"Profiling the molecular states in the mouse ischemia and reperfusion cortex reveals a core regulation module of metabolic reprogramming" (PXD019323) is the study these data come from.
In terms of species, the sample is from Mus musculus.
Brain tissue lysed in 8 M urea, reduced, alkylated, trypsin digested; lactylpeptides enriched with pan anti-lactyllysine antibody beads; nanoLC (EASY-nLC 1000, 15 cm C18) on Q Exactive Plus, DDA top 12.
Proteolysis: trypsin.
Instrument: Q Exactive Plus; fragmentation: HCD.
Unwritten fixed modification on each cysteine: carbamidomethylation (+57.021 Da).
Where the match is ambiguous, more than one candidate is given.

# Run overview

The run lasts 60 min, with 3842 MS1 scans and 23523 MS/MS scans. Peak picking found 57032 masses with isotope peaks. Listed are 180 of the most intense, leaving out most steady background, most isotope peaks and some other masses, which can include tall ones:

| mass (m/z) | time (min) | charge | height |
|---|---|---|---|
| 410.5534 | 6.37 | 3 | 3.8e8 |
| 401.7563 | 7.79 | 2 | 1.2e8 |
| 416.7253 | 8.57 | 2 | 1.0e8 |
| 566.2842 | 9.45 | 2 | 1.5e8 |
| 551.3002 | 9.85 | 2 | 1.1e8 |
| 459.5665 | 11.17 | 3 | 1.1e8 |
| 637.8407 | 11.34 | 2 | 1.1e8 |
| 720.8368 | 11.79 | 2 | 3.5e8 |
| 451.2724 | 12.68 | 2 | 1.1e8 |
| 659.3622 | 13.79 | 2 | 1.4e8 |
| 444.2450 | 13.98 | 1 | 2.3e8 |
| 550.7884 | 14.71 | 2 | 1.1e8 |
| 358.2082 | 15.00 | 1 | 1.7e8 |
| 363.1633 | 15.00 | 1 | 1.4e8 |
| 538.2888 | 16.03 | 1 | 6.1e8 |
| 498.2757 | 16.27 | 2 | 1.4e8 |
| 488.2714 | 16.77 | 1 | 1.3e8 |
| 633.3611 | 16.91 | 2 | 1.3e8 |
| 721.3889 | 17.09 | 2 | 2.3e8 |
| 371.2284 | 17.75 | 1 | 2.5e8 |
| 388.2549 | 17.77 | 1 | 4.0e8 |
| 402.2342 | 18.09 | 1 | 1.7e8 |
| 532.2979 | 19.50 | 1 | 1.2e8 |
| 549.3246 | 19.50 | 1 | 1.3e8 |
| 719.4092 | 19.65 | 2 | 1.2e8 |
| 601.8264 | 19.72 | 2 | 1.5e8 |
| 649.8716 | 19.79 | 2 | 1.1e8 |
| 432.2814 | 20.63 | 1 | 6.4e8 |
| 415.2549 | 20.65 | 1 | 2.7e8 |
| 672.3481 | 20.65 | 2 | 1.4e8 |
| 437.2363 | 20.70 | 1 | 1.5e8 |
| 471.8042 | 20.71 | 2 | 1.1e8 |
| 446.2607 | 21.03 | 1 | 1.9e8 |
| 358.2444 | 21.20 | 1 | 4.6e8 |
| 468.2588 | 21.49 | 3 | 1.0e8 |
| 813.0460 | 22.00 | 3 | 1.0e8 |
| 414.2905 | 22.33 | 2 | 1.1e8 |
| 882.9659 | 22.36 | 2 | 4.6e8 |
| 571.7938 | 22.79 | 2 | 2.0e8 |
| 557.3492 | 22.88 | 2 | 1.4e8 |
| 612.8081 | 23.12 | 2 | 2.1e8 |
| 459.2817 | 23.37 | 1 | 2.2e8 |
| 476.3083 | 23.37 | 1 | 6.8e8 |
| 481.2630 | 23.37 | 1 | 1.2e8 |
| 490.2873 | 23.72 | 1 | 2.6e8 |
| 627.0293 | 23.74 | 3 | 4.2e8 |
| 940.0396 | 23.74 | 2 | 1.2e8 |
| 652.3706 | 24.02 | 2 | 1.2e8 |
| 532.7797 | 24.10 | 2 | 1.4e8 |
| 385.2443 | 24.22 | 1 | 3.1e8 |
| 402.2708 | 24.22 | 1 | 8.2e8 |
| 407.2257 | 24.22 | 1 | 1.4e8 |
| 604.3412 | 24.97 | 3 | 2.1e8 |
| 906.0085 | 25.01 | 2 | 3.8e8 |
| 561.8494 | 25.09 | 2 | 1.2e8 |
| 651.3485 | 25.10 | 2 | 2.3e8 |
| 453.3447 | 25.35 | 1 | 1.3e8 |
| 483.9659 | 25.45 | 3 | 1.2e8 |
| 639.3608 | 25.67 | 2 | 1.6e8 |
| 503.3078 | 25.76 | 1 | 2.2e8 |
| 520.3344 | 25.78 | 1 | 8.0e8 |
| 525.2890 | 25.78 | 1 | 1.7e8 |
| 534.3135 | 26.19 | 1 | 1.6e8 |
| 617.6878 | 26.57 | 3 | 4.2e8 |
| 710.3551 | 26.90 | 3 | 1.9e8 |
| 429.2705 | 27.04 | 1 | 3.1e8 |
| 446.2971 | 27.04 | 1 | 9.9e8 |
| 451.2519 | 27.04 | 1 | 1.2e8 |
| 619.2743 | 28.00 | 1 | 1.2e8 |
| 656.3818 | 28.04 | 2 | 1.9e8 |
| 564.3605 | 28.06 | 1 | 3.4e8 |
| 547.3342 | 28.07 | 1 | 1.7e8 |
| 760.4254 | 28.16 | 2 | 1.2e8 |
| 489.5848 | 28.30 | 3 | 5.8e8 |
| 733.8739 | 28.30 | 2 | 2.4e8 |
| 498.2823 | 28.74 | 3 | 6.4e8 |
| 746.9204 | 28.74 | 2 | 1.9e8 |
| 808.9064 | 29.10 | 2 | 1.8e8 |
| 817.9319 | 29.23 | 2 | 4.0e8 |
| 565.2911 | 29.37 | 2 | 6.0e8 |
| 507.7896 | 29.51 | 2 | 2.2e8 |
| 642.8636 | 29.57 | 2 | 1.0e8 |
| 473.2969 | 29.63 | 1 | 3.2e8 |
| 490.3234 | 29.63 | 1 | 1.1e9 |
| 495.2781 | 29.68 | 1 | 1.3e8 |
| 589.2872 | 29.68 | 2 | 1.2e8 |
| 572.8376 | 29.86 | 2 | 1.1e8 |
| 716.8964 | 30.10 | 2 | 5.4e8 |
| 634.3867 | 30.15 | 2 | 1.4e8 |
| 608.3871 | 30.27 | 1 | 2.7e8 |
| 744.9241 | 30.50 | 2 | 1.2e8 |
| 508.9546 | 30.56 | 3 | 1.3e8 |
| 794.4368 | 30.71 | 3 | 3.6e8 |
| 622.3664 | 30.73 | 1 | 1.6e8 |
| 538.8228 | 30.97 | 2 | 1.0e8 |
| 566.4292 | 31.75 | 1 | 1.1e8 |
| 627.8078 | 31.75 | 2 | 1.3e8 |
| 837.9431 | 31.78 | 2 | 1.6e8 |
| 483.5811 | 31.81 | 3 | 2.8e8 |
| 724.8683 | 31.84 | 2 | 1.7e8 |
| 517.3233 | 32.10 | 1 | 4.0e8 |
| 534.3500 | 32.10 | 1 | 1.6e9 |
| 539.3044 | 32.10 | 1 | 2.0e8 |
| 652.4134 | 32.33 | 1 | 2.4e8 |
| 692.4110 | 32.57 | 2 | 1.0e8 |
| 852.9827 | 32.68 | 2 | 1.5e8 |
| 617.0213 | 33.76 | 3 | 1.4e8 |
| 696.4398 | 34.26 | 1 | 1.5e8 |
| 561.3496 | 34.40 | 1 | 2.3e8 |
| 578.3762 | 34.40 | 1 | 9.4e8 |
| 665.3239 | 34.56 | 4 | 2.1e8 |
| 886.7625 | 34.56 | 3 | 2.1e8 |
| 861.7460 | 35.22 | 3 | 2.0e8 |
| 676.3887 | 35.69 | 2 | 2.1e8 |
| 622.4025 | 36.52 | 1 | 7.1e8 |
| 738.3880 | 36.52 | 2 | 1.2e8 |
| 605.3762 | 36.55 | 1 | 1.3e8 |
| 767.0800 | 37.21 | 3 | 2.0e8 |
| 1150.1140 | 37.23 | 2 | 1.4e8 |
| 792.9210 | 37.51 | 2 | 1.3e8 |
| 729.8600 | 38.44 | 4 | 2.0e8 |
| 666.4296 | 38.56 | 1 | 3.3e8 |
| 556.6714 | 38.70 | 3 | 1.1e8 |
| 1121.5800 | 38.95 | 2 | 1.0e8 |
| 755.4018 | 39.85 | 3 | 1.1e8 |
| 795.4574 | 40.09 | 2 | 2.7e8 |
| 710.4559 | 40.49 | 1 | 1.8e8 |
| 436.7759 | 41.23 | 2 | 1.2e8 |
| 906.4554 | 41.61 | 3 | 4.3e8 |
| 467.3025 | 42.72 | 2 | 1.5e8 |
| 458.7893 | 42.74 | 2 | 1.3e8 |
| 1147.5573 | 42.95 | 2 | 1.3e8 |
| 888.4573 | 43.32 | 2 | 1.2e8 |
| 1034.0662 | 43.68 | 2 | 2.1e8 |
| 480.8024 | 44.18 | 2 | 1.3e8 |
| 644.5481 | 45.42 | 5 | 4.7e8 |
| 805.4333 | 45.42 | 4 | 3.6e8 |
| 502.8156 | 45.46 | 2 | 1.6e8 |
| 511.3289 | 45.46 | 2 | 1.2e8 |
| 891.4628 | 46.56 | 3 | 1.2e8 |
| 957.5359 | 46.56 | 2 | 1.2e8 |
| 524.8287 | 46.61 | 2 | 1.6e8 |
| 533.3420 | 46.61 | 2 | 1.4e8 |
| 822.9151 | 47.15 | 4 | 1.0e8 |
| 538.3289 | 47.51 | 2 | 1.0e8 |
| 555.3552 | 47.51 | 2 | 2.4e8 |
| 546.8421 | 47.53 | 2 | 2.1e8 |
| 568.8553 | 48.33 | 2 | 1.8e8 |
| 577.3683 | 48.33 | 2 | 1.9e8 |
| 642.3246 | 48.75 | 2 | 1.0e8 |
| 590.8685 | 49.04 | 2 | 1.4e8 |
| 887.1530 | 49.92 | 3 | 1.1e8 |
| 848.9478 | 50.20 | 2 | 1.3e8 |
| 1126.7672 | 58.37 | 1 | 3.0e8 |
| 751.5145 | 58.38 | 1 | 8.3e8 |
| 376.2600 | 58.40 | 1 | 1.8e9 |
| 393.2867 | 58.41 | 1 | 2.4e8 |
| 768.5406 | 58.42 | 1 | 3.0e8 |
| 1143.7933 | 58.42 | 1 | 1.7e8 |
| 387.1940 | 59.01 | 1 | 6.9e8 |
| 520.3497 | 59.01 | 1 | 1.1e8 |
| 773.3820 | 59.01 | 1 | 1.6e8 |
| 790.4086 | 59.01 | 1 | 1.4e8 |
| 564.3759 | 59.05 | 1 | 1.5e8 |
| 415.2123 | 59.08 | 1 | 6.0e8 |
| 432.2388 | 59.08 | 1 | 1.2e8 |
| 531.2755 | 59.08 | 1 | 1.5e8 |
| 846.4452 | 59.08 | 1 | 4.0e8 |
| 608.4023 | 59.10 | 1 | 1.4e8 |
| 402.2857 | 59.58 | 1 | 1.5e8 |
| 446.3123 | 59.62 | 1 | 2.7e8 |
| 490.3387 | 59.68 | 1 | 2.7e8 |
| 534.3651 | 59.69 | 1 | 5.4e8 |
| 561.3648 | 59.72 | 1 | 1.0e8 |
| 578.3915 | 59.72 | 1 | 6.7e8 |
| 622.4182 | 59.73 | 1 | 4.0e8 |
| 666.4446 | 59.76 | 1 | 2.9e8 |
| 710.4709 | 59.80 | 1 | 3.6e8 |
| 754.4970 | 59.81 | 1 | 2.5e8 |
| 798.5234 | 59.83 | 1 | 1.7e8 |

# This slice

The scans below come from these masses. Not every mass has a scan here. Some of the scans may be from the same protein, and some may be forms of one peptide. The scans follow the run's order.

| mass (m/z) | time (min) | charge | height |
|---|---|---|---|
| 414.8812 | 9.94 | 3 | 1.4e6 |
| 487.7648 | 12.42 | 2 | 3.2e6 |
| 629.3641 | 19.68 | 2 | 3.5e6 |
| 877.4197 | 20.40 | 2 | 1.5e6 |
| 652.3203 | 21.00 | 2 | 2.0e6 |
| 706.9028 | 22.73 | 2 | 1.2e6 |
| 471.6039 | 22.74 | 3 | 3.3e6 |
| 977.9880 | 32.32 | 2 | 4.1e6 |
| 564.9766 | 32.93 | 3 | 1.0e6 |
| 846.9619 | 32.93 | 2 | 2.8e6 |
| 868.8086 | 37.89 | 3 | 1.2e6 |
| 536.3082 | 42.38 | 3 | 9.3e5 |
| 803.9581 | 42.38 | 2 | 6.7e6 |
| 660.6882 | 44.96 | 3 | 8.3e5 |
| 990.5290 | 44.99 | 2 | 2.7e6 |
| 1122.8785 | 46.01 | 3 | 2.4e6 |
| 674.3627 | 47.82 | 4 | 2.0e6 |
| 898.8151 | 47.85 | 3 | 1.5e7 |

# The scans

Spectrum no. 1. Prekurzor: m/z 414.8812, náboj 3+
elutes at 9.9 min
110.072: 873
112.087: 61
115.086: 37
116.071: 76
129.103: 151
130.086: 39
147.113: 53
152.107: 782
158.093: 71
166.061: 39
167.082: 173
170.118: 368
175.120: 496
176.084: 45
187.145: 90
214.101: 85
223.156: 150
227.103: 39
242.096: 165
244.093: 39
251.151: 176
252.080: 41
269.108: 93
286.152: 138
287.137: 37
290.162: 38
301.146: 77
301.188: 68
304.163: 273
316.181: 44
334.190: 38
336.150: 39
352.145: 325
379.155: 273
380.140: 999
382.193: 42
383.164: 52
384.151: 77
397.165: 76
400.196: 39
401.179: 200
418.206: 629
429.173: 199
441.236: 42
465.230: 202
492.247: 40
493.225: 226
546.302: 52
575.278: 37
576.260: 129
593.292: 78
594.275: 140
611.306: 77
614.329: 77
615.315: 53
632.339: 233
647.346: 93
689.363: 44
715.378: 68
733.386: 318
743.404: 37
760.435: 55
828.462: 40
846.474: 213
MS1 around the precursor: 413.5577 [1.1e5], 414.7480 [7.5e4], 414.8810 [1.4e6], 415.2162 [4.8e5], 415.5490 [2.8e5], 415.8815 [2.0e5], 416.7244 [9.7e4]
Annotated peaks: 175.120 (y1 +R), 304.163 (y2 +E), 418.206 (y3 +N), 632.339 (y4 +K[+86.0368]), 733.386 (y5 +T), 846.474 (y6 +L), 397.165 (b3 +QMH), 611.306 (b5 +LT), 158.093 (y1-NH3), 286.152 (y2-H2O), 287.137 (y2-NH3), 400.196 (y3-H2O), 401.179 (y3-NH3), 614.329 (y4-H2O), 615.315 (y4-NH3), 715.378 (y5-H2O), 828.462 (y6-H2O), 242.096 (b2-H2O), 379.155 (b3-H2O), 380.140 (b3-NH3), 493.225 (b4-NH3), 593.292 (b5-H2O), 594.275 (b5-NH3), 223.156 (internal HL-CO), 244.093 (internal NE), 251.151 (internal HL), 269.108 (internal MH), 382.193 (internal MHL), 110.072 (imm(H)), 112.087 (imm(R-NH3))
Best hit: QMHLTK[+86.0368]NER - 0.90

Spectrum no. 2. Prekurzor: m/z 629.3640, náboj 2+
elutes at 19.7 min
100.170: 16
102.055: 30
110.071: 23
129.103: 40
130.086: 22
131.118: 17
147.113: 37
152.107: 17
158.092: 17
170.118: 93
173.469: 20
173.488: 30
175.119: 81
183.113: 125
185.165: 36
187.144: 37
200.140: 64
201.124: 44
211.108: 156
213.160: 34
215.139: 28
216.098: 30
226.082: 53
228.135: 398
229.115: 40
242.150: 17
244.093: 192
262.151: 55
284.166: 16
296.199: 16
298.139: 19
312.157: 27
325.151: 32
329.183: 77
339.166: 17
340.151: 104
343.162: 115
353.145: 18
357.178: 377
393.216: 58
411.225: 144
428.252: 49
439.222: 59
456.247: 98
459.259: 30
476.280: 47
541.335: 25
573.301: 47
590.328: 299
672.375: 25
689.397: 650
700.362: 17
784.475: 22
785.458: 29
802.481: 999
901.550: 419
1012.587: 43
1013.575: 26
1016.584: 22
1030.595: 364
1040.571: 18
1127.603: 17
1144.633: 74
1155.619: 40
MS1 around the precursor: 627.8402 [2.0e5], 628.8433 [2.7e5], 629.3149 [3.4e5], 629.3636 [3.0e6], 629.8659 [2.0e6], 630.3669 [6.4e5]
Annotated peaks: 175.119 (y1 +R), 262.151 (y2 +S), 476.280 (y3 +K[+86.0368]), 590.328 (y4 +N), 689.397 (y5 +V), 802.481 (y6 +I), 901.550 (y7 +V), 1030.595 (y8 +E), 1144.633 (y9 +N), 228.135 (b2 +LN), 357.178 (b3 +E), 456.247 (b4 +V), 158.092 (y1-NH3), 459.259 (y3-NH3), 573.301 (y4-NH3), 672.375 (y5-NH3), 784.475 (y6-H2O), 785.458 (y6-NH3), 1012.587 (y8-H2O), 1013.575 (y8-NH3), 1127.603 (y9-NH3), 211.108 (b2-NH3), 339.166 (b3-H2O), 340.151 (b3-NH3), 439.222 (b4-NH3), 200.140 (a2), 329.183 (a3), 428.252 (a4), 185.165 (internal VI-CO), 213.160 (internal VI), 216.098 (internal NE-CO), 226.082 (internal NE-H2O), 244.093 (internal NE), 325.151 (internal NEV-H2O), 343.162 (internal NEV), 541.335 (internal IVNK[+86.0368]), 102.055 (imm(E))
Best hit: LNEVIVNK[+86.0368]SR - 0.90

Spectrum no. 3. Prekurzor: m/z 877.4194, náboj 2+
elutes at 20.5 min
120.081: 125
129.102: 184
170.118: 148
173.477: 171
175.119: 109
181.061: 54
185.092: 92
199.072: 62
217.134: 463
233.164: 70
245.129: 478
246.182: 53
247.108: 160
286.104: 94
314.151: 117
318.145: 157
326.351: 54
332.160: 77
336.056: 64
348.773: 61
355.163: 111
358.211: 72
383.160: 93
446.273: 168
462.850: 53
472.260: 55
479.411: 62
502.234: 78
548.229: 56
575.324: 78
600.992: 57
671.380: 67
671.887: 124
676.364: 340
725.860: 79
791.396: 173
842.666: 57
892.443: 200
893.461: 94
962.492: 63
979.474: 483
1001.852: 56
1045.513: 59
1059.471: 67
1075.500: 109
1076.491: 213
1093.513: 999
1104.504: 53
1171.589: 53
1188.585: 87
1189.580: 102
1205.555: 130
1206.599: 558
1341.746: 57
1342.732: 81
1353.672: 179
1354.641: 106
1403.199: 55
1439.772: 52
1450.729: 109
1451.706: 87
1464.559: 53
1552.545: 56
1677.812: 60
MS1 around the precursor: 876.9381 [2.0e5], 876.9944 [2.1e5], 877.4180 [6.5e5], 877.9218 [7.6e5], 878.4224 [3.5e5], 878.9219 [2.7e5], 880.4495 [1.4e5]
Annotated peaks: 175.119 (y1 +R), 446.273 (y3 +K[+86.0368]G), 575.324 (y4 +E), 676.364 (y5 +T), 791.396 (y6 +D), 892.443 (y7 +T), 979.474 (y8 +S), 1093.513 (y9 +N), 1206.599 (y10 +I), 1353.672 (y11 +F), 1450.729 (y12 +P), 725.860 (y12 2+), 548.229 (b5), 1075.500 (y9-H2O), 1076.491 (y9-NH3), 1188.585 (y10-H2O), 1189.580 (y10-NH3), 199.072 (b2-H2O), 286.104 (b3-H2O), 383.160 (b4-H2O), 185.092 (internal SP), 217.134 (internal PF-CO), 245.129 (internal PF), 314.151 (internal SPF-H2O), 332.160 (internal SPF), 358.211 (internal PFI), 472.260 (internal PFIN), 120.081 (imm(F))
Best hit: ESSPFINSTDTEK[+86.0368]GR - 0.90

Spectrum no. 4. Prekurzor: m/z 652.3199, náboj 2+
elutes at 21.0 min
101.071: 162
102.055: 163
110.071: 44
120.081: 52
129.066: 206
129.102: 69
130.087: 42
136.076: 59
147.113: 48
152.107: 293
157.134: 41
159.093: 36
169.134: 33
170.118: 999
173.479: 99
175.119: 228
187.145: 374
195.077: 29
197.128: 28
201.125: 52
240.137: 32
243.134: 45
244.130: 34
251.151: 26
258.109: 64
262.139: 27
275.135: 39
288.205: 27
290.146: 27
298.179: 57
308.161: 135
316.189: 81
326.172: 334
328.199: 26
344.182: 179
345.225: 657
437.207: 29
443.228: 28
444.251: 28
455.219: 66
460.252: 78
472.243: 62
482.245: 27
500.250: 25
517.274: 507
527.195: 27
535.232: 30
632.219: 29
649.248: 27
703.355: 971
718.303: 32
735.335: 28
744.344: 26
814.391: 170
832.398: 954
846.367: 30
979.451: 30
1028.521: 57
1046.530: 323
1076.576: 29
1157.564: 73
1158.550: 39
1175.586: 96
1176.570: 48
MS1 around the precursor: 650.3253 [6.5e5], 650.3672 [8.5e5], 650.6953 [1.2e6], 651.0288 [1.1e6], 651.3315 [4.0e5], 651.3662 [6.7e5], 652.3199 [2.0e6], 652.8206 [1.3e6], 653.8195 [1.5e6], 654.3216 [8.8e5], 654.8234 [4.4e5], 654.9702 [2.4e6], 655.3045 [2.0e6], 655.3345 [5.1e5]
Annotated peaks: 175.119 (y1 +R), 288.205 (y2 +I), 345.225 (y3 +G), 460.252 (y4 +D), 517.274 (y5 +G), 703.355 (y6 +W), 832.398 (y7 +E), 1046.530 (y8 +K[+86.0368]), 129.066 (b2 +GA), 258.109 (b3 +E), 472.243 (b4 +K[+86.0368]), 328.199 (y3-NH3), 443.228 (y4-NH3), 500.250 (y5-NH3), 814.391 (y7-H2O), 1028.521 (y8-H2O), 1157.564 (y9-H2O), 1158.550 (y9-NH3), 455.219 (b4-NH3), 101.071 (a2), 316.189 (internal EK[+86.0368]-CO), 326.172 (internal EK[+86.0368]-H2O), 344.182 (internal EK[+86.0368]), 102.055 (imm(E)), 159.093 (imm(W))
Best hit: GAEK[+86.0368]EWGDGIR - 0.90

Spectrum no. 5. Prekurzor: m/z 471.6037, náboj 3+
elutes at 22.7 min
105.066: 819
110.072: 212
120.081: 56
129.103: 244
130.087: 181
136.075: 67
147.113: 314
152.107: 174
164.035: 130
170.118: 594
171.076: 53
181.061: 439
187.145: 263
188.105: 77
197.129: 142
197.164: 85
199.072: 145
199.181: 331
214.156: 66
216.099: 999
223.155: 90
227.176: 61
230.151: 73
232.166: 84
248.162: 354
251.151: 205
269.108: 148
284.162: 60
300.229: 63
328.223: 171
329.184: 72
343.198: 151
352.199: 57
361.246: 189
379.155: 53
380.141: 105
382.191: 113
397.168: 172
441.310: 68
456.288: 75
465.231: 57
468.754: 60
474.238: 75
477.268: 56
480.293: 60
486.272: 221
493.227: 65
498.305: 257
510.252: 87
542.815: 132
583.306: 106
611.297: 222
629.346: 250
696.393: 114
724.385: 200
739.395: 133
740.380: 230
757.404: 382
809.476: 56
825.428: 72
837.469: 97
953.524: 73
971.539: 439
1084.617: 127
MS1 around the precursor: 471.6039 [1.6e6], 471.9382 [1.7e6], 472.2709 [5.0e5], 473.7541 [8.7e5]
Annotated peaks: 147.113 (y1 +K), 248.162 (y2 +T), 361.246 (y3 +L), 498.305 (y4 +H), 629.346 (y5 +M), 757.404 (y6 +Q), 971.539 (y7 +K[+86.0368]), 486.272 (y7 2+), 1084.617 (y8 +L), 542.815 (y8 2+), 216.099 (b2 +SQ), 329.184 (b3 +I), 129.103 (y1-H2O), 130.087 (y1-NH3), 230.151 (y2-H2O), 480.293 (y4-H2O), 739.395 (y6-H2O), 740.380 (y6-NH3), 953.524 (y7-H2O), 477.268 (y7-H2O 2+), 199.072 (b2-NH3), 188.105 (a2), 199.181 (internal IL-CO), 223.155 (internal HL-CO), 227.176 (internal IL), 251.151 (internal HL), 269.108 (internal MH), 300.229 (internal LK[+86.0368]-CO), 328.223 (internal LK[+86.0368]), 343.198 (internal K[+86.0368]Q), 352.199 (internal HLT), 382.191 (internal MHL), 397.168 (internal QMH), 441.310 (internal ILK[+86.0368]), 474.238 (internal K[+86.0368]QM), 510.252 (internal QMHL), 611.297 (internal K[+86.0368]QMH), 110.072 (imm(H))
Best hit: SQILK[+86.0368]QMHLTK - 0.90

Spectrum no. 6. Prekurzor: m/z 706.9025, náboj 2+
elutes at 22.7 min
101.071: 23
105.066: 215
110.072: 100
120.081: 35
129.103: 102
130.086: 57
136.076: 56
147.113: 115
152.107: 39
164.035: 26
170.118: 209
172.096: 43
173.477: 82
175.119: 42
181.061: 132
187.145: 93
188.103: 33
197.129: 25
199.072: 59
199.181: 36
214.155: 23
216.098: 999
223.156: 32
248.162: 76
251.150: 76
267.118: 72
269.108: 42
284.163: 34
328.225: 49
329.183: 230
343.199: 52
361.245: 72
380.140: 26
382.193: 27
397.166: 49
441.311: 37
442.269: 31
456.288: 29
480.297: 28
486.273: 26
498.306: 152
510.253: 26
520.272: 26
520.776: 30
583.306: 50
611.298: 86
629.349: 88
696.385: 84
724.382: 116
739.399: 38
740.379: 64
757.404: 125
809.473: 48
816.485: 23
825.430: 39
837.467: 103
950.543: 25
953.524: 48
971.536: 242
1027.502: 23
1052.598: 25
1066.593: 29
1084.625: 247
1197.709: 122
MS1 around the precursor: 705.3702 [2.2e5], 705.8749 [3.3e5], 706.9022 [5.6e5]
The same neutral mass as scan 5, in a different charge state and at about the same time. The peaks in common include that scan's y2, y3, y4, y5, y6, y7, y7 2+ and y8.
Annotated peaks: 147.113 (y1 +K), 248.162 (y2 +T), 361.245 (y3 +L), 498.306 (y4 +H), 629.349 (y5 +M), 757.404 (y6 +Q), 971.536 (y7 +K[+86.0368]), 486.273 (y7 2+), 1084.625 (y8 +L), 1197.709 (y9 +I), 216.098 (b2 +SQ), 329.183 (b3 +I), 442.269 (b4 +L), 129.103 (y1-H2O), 130.086 (y1-NH3), 480.297 (y4-H2O), 739.399 (y6-H2O), 740.379 (y6-NH3), 953.524 (y7-H2O), 199.072 (b2-NH3), 188.103 (a2), 223.156 (internal HL-CO), 251.150 (internal HL), 269.108 (internal MH), 328.225 (internal LK[+86.0368]), 343.199 (internal K[+86.0368]Q), 382.193 (internal MHL), 397.166 (internal QMH), 441.311 (internal ILK[+86.0368]), 510.253 (internal QMHL), 611.298 (internal K[+86.0368]QMH), 101.071 (imm(Q)), 110.072 (imm(H))
Best hit: SQILK[+86.0368]QMHLTK - 0.90

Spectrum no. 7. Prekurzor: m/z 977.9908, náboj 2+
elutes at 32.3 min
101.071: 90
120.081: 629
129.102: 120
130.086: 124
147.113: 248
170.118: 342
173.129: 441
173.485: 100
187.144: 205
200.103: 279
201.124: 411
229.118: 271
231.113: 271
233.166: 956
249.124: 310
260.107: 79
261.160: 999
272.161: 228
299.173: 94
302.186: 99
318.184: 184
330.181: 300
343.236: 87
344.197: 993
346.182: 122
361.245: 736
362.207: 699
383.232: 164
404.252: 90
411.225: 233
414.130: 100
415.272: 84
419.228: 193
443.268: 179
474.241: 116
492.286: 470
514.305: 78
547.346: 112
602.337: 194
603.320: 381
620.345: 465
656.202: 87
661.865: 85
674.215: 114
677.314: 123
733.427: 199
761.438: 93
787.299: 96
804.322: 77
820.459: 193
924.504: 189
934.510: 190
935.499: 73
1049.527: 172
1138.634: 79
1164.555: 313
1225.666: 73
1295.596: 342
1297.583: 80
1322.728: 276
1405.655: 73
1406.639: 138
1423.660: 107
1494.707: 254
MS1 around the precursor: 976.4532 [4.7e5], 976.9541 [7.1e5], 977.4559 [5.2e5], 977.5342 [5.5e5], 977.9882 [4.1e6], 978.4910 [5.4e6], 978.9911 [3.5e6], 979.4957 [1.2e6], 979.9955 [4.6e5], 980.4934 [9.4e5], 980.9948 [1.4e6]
Annotated peaks: 147.113 (y1 +K), 361.245 (y2 +K[+86.0368]), 492.286 (y3 +M), 620.345 (y4 +Q), 733.427 (y5 +I), 820.459 (y6 +S), 934.510 (y7 +N), 1049.527 (y8 +D), 1164.555 (y9 +D), 1295.596 (y10 +M), 1423.660 (y11 +Q), 1494.707 (y12 +A), 261.160 (b2 +IF), 362.207 (b3 +T), 129.102 (y1-H2O), 130.086 (y1-NH3), 343.236 (y2-H2O), 602.337 (y4-H2O), 603.320 (y4-NH3), 1405.655 (y11-H2O), 1406.639 (y11-NH3), 344.197 (b3-H2O), 443.268 (b4-H2O), 514.305 (b5-H2O), 233.166 (a2), 173.129 (internal TV-CO), 200.103 (internal AQ), 201.124 (internal TV), 231.113 (internal FT-H2O), 249.124 (internal FT), 260.107 (internal QM), 272.161 (internal TVA), 299.173 (internal VAQ), 318.184 (internal MK[+86.0368]-CO), 346.182 (internal MK[+86.0368]), 419.228 (internal FTVA), 474.241 (internal QMK[+86.0368]), 101.071 (imm(Q)), 120.081 (imm(F))
Best hit: IFTVAQMDDNSIQMK[+86.0368]K - 0.90

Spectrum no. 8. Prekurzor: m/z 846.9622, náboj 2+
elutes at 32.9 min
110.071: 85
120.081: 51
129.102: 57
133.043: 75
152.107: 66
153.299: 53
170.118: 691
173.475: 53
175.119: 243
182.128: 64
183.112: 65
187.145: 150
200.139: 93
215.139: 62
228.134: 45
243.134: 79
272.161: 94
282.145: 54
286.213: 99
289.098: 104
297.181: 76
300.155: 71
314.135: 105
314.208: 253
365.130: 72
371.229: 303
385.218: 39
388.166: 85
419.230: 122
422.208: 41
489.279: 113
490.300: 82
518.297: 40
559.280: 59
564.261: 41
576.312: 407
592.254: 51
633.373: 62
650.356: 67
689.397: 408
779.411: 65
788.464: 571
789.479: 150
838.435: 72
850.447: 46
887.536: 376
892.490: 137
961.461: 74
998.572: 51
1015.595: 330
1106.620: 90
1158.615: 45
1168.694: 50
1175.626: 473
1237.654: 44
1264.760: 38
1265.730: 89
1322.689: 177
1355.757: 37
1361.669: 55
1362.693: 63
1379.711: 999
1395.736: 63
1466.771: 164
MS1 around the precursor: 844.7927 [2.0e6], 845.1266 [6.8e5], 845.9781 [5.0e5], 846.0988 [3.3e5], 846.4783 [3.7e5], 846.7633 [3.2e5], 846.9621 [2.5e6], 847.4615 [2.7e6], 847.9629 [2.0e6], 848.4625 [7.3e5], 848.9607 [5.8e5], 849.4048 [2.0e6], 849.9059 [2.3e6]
Annotated peaks: 175.119 (y1 +R), 489.279 (y4 +SNL), 576.312 (y5 +S), 689.397 (y6 +I), 788.464 (y7 +V), 887.536 (y8 +V), 1015.595 (y9 +Q), 1175.626 (y10 +C), 1322.689 (y11 +F), 1379.711 (y12 +G), 314.208 (b2 +VK[+86.0368]), 371.229 (b3 +G), 518.297 (b4 +F), 385.218 (y3-NH3), 559.280 (y5-NH3), 998.572 (y9-NH3), 1362.693 (y12-NH3), 297.181 (b2-NH3), 286.213 (a2), 490.300 (a4), 200.139 (internal QV-CO), 228.134 (internal QV), 272.161 (internal K[+86.0368]G), 289.098 (internal CQ), 365.130 (internal GFC), 388.166 (internal CQV), 419.230 (internal K[+86.0368]GF), 120.081 (imm(F)), 133.043 (imm(C(cam)))
Best hit: VK[+86.0368]GFCQVVISSNLR - 0.90

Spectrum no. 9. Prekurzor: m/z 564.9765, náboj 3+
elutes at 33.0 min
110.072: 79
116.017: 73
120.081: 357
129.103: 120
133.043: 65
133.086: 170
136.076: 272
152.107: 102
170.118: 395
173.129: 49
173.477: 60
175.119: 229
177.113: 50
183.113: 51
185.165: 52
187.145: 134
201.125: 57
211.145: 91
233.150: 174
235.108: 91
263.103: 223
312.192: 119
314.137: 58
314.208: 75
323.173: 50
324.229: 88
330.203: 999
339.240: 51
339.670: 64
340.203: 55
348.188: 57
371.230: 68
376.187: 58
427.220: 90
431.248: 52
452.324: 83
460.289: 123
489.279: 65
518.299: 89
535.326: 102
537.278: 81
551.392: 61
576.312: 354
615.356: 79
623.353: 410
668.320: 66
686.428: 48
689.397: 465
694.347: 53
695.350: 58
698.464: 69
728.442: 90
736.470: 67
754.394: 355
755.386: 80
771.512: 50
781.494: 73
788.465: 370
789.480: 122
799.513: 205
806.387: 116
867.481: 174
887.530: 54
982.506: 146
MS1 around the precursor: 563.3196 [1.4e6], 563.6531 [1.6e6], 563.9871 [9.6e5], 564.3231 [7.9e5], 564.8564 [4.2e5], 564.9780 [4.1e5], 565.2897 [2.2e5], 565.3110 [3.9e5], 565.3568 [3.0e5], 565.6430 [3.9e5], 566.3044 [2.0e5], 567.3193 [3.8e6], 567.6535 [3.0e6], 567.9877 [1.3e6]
The same neutral mass as scan 8, in a different charge state and at about the same time. Recurring here: that scan's b3, b4, y1, y4, y5, y6, y7 and y8.
Annotated peaks: 175.119 (y1 +R), 489.279 (y4 +SNL), 576.312 (y5 +S), 689.397 (y6 +I), 788.465 (y7 +V), 887.530 (y8 +V), 314.208 (b2 +VK[+86.0368]), 371.230 (b3 +G), 518.299 (b4 +F), 339.670 (b5 2+ +C), 806.387 (b6 +Q), 177.113 (b3-H2O 2+), 120.081 (imm(F)), 133.043 (imm(C(cam)))
Best hit: VK[+86.0368]GFCQVVISSNLR - 0.90

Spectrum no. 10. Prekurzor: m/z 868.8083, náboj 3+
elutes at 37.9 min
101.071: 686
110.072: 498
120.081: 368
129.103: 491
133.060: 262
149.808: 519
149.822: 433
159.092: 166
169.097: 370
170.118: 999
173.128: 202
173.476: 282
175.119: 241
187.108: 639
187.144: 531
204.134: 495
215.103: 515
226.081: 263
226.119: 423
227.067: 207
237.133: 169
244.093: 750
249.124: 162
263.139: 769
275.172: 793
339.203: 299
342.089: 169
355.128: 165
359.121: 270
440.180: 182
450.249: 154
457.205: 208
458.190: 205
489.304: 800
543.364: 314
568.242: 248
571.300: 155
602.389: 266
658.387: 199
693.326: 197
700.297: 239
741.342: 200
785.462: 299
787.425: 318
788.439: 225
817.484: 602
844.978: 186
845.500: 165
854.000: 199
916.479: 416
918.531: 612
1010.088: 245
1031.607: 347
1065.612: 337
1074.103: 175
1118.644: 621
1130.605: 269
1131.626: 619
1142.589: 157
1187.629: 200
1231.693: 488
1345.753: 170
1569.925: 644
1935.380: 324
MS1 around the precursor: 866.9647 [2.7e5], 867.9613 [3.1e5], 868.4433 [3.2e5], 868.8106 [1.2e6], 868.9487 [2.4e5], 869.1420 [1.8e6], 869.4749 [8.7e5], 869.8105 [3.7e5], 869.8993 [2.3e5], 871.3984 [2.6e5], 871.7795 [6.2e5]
Annotated peaks: 204.134 (y2 +GK), 275.172 (y3 +A), 489.304 (y4 +K[+86.0368]), 602.389 (y5 +L), 817.484 (y7 +SQ), 918.531 (y8 +T), 1031.607 (y9 +L), 1118.644 (y10 +S), 1569.925 (y14), 785.462 (y14 2+), 854.000 (y15 2+ +H), 1010.088 (y18 2+ +NVV), 1074.103 (y19 2+ +Q), 1131.626 (y20 2+ +D), 215.103 (b2 +VD), 458.190 (b4 +QD), 700.297 (b6 +QN), 129.103 (y1-H2O), 844.978 (y15-H2O 2+), 1065.612 (y19-NH3 2+), 440.180 (b4-H2O), 568.242 (b5-H2O), 187.108 (a2), 226.119 (internal PQ), 237.133 (internal VH), 244.093 (internal DQ), 339.203 (internal PQL), 359.121 (internal DQD), 450.249 (internal NVVH), 457.205 (internal DQNV), 101.071 (imm(Q)), 110.072 (imm(H))
Best hit: VDQDQNVVHPQLLSLTSQLK[+86.0368]AGK - 0.90

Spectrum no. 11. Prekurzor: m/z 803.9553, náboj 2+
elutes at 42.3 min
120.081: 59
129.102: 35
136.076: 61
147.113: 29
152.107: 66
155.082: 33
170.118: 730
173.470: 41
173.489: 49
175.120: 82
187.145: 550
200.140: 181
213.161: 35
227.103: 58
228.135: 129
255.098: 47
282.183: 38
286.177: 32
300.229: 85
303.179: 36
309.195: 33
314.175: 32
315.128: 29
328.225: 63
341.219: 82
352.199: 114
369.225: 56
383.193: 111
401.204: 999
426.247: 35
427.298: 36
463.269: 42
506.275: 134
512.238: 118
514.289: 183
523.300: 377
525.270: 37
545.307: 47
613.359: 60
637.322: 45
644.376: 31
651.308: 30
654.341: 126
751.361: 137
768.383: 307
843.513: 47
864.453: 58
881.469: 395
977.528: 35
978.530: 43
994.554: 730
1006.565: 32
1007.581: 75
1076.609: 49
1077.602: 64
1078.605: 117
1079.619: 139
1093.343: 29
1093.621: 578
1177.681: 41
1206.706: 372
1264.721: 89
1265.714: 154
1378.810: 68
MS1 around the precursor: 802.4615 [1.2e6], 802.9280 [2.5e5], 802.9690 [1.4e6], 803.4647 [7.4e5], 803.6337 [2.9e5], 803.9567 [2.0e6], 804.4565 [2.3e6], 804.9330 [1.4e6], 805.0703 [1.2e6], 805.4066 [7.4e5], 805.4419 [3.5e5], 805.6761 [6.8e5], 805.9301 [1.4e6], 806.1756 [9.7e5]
Annotated peaks: 175.120 (y1 +R), 369.225 (y3 +PP), 426.247 (y4 +G), 523.300 (y5 +P), 654.341 (y6 +M), 768.383 (y7 +N), 881.469 (y8 +L), 994.554 (y9 +L), 1093.621 (y10 +V), 1206.706 (y11 +L), 401.204 (b3 +DAK[+86.0368]), 514.289 (b4 +L), 613.359 (b5 +V), 352.199 (y3-NH3), 506.275 (y5-NH3), 751.361 (y7-NH3), 977.528 (y9-NH3), 383.193 (b3-H2O), 155.082 (internal PG), 200.140 (internal LN-CO), 213.161 (internal LV), 228.135 (internal LN), 286.177 (internal AK[+86.0368]), 300.229 (internal K[+86.0368]L-CO), 328.225 (internal K[+86.0368]L), 341.219 (internal LLN), 978.530 (y9-NH3 isotope)
Best hit: DAK[+86.0368]LVLLNMPGPPR - 0.90

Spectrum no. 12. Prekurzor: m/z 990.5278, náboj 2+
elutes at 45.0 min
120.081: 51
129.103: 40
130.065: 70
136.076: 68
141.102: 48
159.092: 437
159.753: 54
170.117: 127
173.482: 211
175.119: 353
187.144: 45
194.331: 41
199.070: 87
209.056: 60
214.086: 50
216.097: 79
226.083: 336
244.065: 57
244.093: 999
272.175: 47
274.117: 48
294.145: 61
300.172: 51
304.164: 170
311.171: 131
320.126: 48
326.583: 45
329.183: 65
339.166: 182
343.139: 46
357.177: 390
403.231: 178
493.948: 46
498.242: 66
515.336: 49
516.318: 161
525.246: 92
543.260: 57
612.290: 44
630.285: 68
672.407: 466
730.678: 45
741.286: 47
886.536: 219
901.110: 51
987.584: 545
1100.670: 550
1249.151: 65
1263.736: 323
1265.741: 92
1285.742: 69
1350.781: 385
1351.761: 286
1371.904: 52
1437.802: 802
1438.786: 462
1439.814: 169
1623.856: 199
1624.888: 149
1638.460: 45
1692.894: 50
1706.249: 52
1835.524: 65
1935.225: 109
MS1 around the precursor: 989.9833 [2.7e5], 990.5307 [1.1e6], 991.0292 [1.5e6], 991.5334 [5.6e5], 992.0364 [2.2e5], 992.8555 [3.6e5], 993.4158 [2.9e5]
Annotated peaks: 175.119 (y1 +R), 304.164 (y2 +E), 403.231 (y3 +V), 516.318 (y4 +I), 672.407 (y6 +GV), 886.536 (y7 +K[+86.0368]), 987.584 (y8 +T), 1100.670 (y9 +L), 1263.736 (y10 +Y), 1350.781 (y11 +S), 1437.802 (y12 +S), 244.093 (b2 +EN), 357.177 (b3 +L), 543.260 (b4 +W), 630.285 (b5 +S), 226.083 (b2-H2O), 339.166 (b3-H2O), 525.246 (b4-H2O), 216.097 (a2), 329.183 (a3), 272.175 (internal LW-CO), 300.172 (internal LW), 136.076 (imm(Y)), 159.092 (imm(W))
Best hit: ENLWSSYLTK[+86.0368]GVIVER - 0.90

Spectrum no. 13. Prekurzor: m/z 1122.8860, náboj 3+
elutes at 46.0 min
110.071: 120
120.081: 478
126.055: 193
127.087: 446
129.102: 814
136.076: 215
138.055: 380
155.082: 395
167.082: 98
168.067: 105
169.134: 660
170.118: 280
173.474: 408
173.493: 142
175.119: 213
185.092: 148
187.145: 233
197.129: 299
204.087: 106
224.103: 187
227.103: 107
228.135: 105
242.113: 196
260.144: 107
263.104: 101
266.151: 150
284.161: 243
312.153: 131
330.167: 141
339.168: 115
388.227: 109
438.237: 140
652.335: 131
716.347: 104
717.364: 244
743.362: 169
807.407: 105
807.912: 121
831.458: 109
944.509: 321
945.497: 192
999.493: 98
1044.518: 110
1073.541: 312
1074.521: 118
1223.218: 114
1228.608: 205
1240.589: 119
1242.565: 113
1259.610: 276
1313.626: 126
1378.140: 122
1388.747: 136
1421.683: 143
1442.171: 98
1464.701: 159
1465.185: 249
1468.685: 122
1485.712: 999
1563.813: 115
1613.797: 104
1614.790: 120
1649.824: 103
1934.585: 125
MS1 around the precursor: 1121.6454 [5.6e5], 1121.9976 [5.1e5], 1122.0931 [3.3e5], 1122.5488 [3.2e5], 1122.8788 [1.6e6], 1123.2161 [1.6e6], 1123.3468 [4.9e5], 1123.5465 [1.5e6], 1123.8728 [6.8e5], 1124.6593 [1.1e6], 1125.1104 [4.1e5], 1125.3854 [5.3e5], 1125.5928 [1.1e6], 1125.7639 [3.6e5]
Annotated peaks: 175.119 (y1 +R), 388.227 (y3 +NV), 717.364 (y6 +NQS), 944.509 (y8 +NL), 1073.541 (y9 +E), 1259.610 (y10 +W), 1485.712 (y12 +PE), 743.362 (y12 2+), 1613.797 (y13 +K), 807.407 (y13 2+), 1464.701 (y24 2+), 155.082 (b2 +GP), 242.113 (b3 +S), 339.168 (b4 +P), 438.237 (b5 +V), 1240.589 (b12), 1468.685 (y12-NH3), 224.103 (b3-H2O), 127.087 (a2), 167.082 (internal PS-H2O), 169.134 (internal PV-CO), 185.092 (internal PS), 197.129 (internal PV), 227.103 (internal PE), 228.135 (internal NL), 260.144 (internal MK), 263.104 (internal DF), 266.151 (internal SPV-H2O), 284.161 (internal SPV), 330.167 (internal K[+86.0368]D), 120.081 (imm(F)), 807.912 (y13 2+ isotope), 1614.790 (y13 isotope)
Best hit: GPSPVSSEGIK[+86.0368]DFFSMKPEWENLNQSNVR isolated at M+1 - 0.40

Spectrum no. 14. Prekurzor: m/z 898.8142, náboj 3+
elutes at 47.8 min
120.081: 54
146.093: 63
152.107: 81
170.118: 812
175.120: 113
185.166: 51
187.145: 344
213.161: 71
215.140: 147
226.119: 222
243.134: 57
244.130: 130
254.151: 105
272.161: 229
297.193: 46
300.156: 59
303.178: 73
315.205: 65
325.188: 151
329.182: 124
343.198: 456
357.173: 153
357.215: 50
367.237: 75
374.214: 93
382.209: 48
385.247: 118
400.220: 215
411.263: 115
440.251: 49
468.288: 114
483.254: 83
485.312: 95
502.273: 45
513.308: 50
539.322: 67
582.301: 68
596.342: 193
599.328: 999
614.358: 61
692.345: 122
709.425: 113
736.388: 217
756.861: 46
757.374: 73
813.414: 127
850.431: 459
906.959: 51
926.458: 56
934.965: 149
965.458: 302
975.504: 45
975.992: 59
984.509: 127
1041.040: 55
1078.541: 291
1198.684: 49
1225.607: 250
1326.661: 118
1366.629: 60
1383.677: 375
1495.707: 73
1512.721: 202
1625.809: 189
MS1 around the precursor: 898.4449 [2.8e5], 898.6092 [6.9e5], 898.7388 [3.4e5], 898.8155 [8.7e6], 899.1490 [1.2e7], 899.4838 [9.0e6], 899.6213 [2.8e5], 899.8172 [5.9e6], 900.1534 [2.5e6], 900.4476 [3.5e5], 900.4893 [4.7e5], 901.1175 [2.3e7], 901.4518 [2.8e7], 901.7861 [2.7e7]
Annotated peaks: 175.120 (y1 +R), 303.178 (y2 +Q), 374.214 (y3 +A), 502.273 (y4 +Q), 599.328 (y5 +P), 736.388 (y6 +H), 850.431 (y7 +N), 965.458 (y8 +D), 1078.541 (y9 +L), 1225.607 (y10 +F), 1326.661 (y11 +T), 1383.677 (y12 +G), 692.345 (y12 2+), 1512.721 (y13 +E), 756.861 (y13 2+), 1625.809 (y14 +L), 813.414 (y14 2+), 934.965 (y17 2+ +GSV), 984.509 (y18 2+ +V), 1041.040 (y19 2+ +I), 343.198 (b3 +AGK[+86.0368]), 400.220 (b4 +G), 513.308 (b5 +L), 614.358 (b6 +T), 582.301 (y5-NH3), 1495.707 (y13-NH3), 926.458 (y17-NH3 2+), 975.504 (y18-H2O 2+), 975.992 (y18-NH3 2+), 325.188 (b3-H2O), 382.209 (b4-H2O), 596.342 (b6-H2O), 709.425 (b7-H2O), 315.205 (a3), 485.312 (a5), 185.166 (internal IV-CO), 187.145 (internal LT-CO), 213.161 (internal IV), 215.140 (internal LT), 226.119 (internal PQ), 243.134 (internal LE), 244.130 (internal VGS), 272.161 (internal GK[+86.0368]), 300.156 (internal LEG), 329.182 (internal GK[+86.0368]G), 357.215 (internal IVGS), 385.247 (internal K[+86.0368]GL), 120.081 (imm(F))
Best hit: AGK[+86.0368]GLTIVGSVLEGTFLDNHPQAQR - 0.90

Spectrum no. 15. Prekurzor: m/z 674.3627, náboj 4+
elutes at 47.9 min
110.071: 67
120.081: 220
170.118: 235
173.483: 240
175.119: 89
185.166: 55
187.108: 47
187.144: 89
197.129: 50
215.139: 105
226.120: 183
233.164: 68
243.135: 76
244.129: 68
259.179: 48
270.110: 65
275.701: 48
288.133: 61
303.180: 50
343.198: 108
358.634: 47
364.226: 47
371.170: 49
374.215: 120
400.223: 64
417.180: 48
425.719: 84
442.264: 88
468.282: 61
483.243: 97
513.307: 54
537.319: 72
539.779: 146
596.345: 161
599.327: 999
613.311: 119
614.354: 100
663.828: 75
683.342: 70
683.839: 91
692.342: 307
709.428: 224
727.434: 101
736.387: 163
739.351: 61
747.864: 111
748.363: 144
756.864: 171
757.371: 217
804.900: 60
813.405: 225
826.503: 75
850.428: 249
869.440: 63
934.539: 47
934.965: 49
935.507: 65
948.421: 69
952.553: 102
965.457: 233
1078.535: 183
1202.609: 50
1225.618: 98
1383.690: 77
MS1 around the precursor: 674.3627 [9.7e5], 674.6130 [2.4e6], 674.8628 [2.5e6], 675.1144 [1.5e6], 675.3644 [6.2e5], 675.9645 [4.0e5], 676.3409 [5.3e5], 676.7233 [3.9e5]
The same neutral mass as scan 14, in a different charge state and at about the same time. Recurring here: that scan's y8, y9, y10, y12, y12 2+, y13 2+, y14 2+ and y17 2+.
Annotated peaks: 175.119 (y1 +R), 303.180 (y2 +Q), 374.215 (y3 +A), 599.327 (y5 +PQ), 736.387 (y6 +H), 850.428 (y7 +N), 425.719 (y7 2+), 965.457 (y8 +D), 1078.535 (y9 +L), 539.779 (y9 2+), 1225.618 (y10 +F), 613.311 (y10 2+), 663.828 (y11 2+ +T), 1383.690 (y12 +G), 692.342 (y12 2+), 756.864 (y13 2+ +E), 813.405 (y14 2+ +L), 934.965 (y17 2+ +GSV), 343.198 (b3 +AGK[+86.0368]), 400.223 (b4 +G), 513.307 (b5 +L), 614.354 (b6 +T), 727.434 (b7 +I), 364.226 (b7 2+), 826.503 (b8 +V), 442.264 (b9 2+ +G), 948.421 (y8-NH3), 683.342 (y12-H2O 2+), 683.839 (y12-NH3 2+), 747.864 (y13-H2O 2+), 748.363 (y13-NH3 2+), 804.900 (y14-NH3 2+), 596.345 (b6-H2O), 709.428 (b7-H2O), 952.553 (b10-H2O), 187.108 (internal SV), 187.144 (internal LT-CO), 197.129 (internal LT-H2O), 215.139 (internal LT), 226.120 (internal PQ), 243.135 (internal LE), 244.129 (internal VGS), 110.071 (imm(H)), 120.081 (imm(F)), 757.371 (y13 2+ isotope)
Best hit: AGK[+86.0368]GLTIVGSVLEGTFLDNHPQAQR - 0.85

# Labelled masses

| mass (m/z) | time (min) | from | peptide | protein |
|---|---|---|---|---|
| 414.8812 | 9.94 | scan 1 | QMHLTK[+86.0368]NER | Slc12a5 |
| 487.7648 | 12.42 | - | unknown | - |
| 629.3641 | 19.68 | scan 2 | LNEVIVNK[+86.0368]SR | Slc12a5 |
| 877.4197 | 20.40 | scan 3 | ESSPFINSTDTEK[+86.0368]GR | Slc12a5 |
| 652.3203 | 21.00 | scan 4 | GAEK[+86.0368]EWGDGIR | Slc12a5 (or a close relative) |
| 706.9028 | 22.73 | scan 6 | SQILK[+86.0368]QMHLTK | Slc12a5 |
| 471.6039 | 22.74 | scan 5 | SQILK[+86.0368]QMHLTK | Slc12a5 |
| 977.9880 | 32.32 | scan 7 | IFTVAQMDDNSIQMK[+86.0368]K | Slc12a5 (or a close relative) |
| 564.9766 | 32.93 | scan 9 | VK[+86.0368]GFCQVVISSNLR | Slc12a5 |
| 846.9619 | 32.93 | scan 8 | VK[+86.0368]GFCQVVISSNLR | Slc12a5 |
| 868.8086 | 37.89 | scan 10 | VDQDQNVVHPQLLSLTSQLK[+86.0368]AGK | Slc12a5 |
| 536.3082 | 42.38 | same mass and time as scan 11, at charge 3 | DAK[+86.0368]LVLLNMPGPPR | Slc12a5 |
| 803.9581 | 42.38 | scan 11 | DAK[+86.0368]LVLLNMPGPPR | Slc12a5 |
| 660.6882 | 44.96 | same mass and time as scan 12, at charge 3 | ENLWSSYLTK[+86.0368]GVIVER | Slc12a5 |
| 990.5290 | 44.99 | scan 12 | ENLWSSYLTK[+86.0368]GVIVER | Slc12a5 |
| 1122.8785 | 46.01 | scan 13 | GPSPVSSEGIK[+86.0368]DFFSMKPEWENLNQSNVR isolated at M+1 (only a guess) | Slc12a5, if the peptide is right |
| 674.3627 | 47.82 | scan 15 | AGK[+86.0368]GLTIVGSVLEGTFLDNHPQAQR | Slc12a5 |
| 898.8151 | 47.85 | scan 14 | AGK[+86.0368]GLTIVGSVLEGTFLDNHPQAQR | Slc12a5 |

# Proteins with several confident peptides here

- Scans 1, 2, 3, 4, 5, 6, 7, 8, 9, 10, 11, 12, 14 and 15: 11 peptides of Solute carrier family 12 member 5 (Slc12a5, Q91V14). These scans cover residues 47-61, 379-394, 659-669, 703-747, 761-774, 881-896, 936-949 and 1078-1101 of its 1138 residues. 2 of the peptides could also come from a close relative. Scan 13 may belong here too.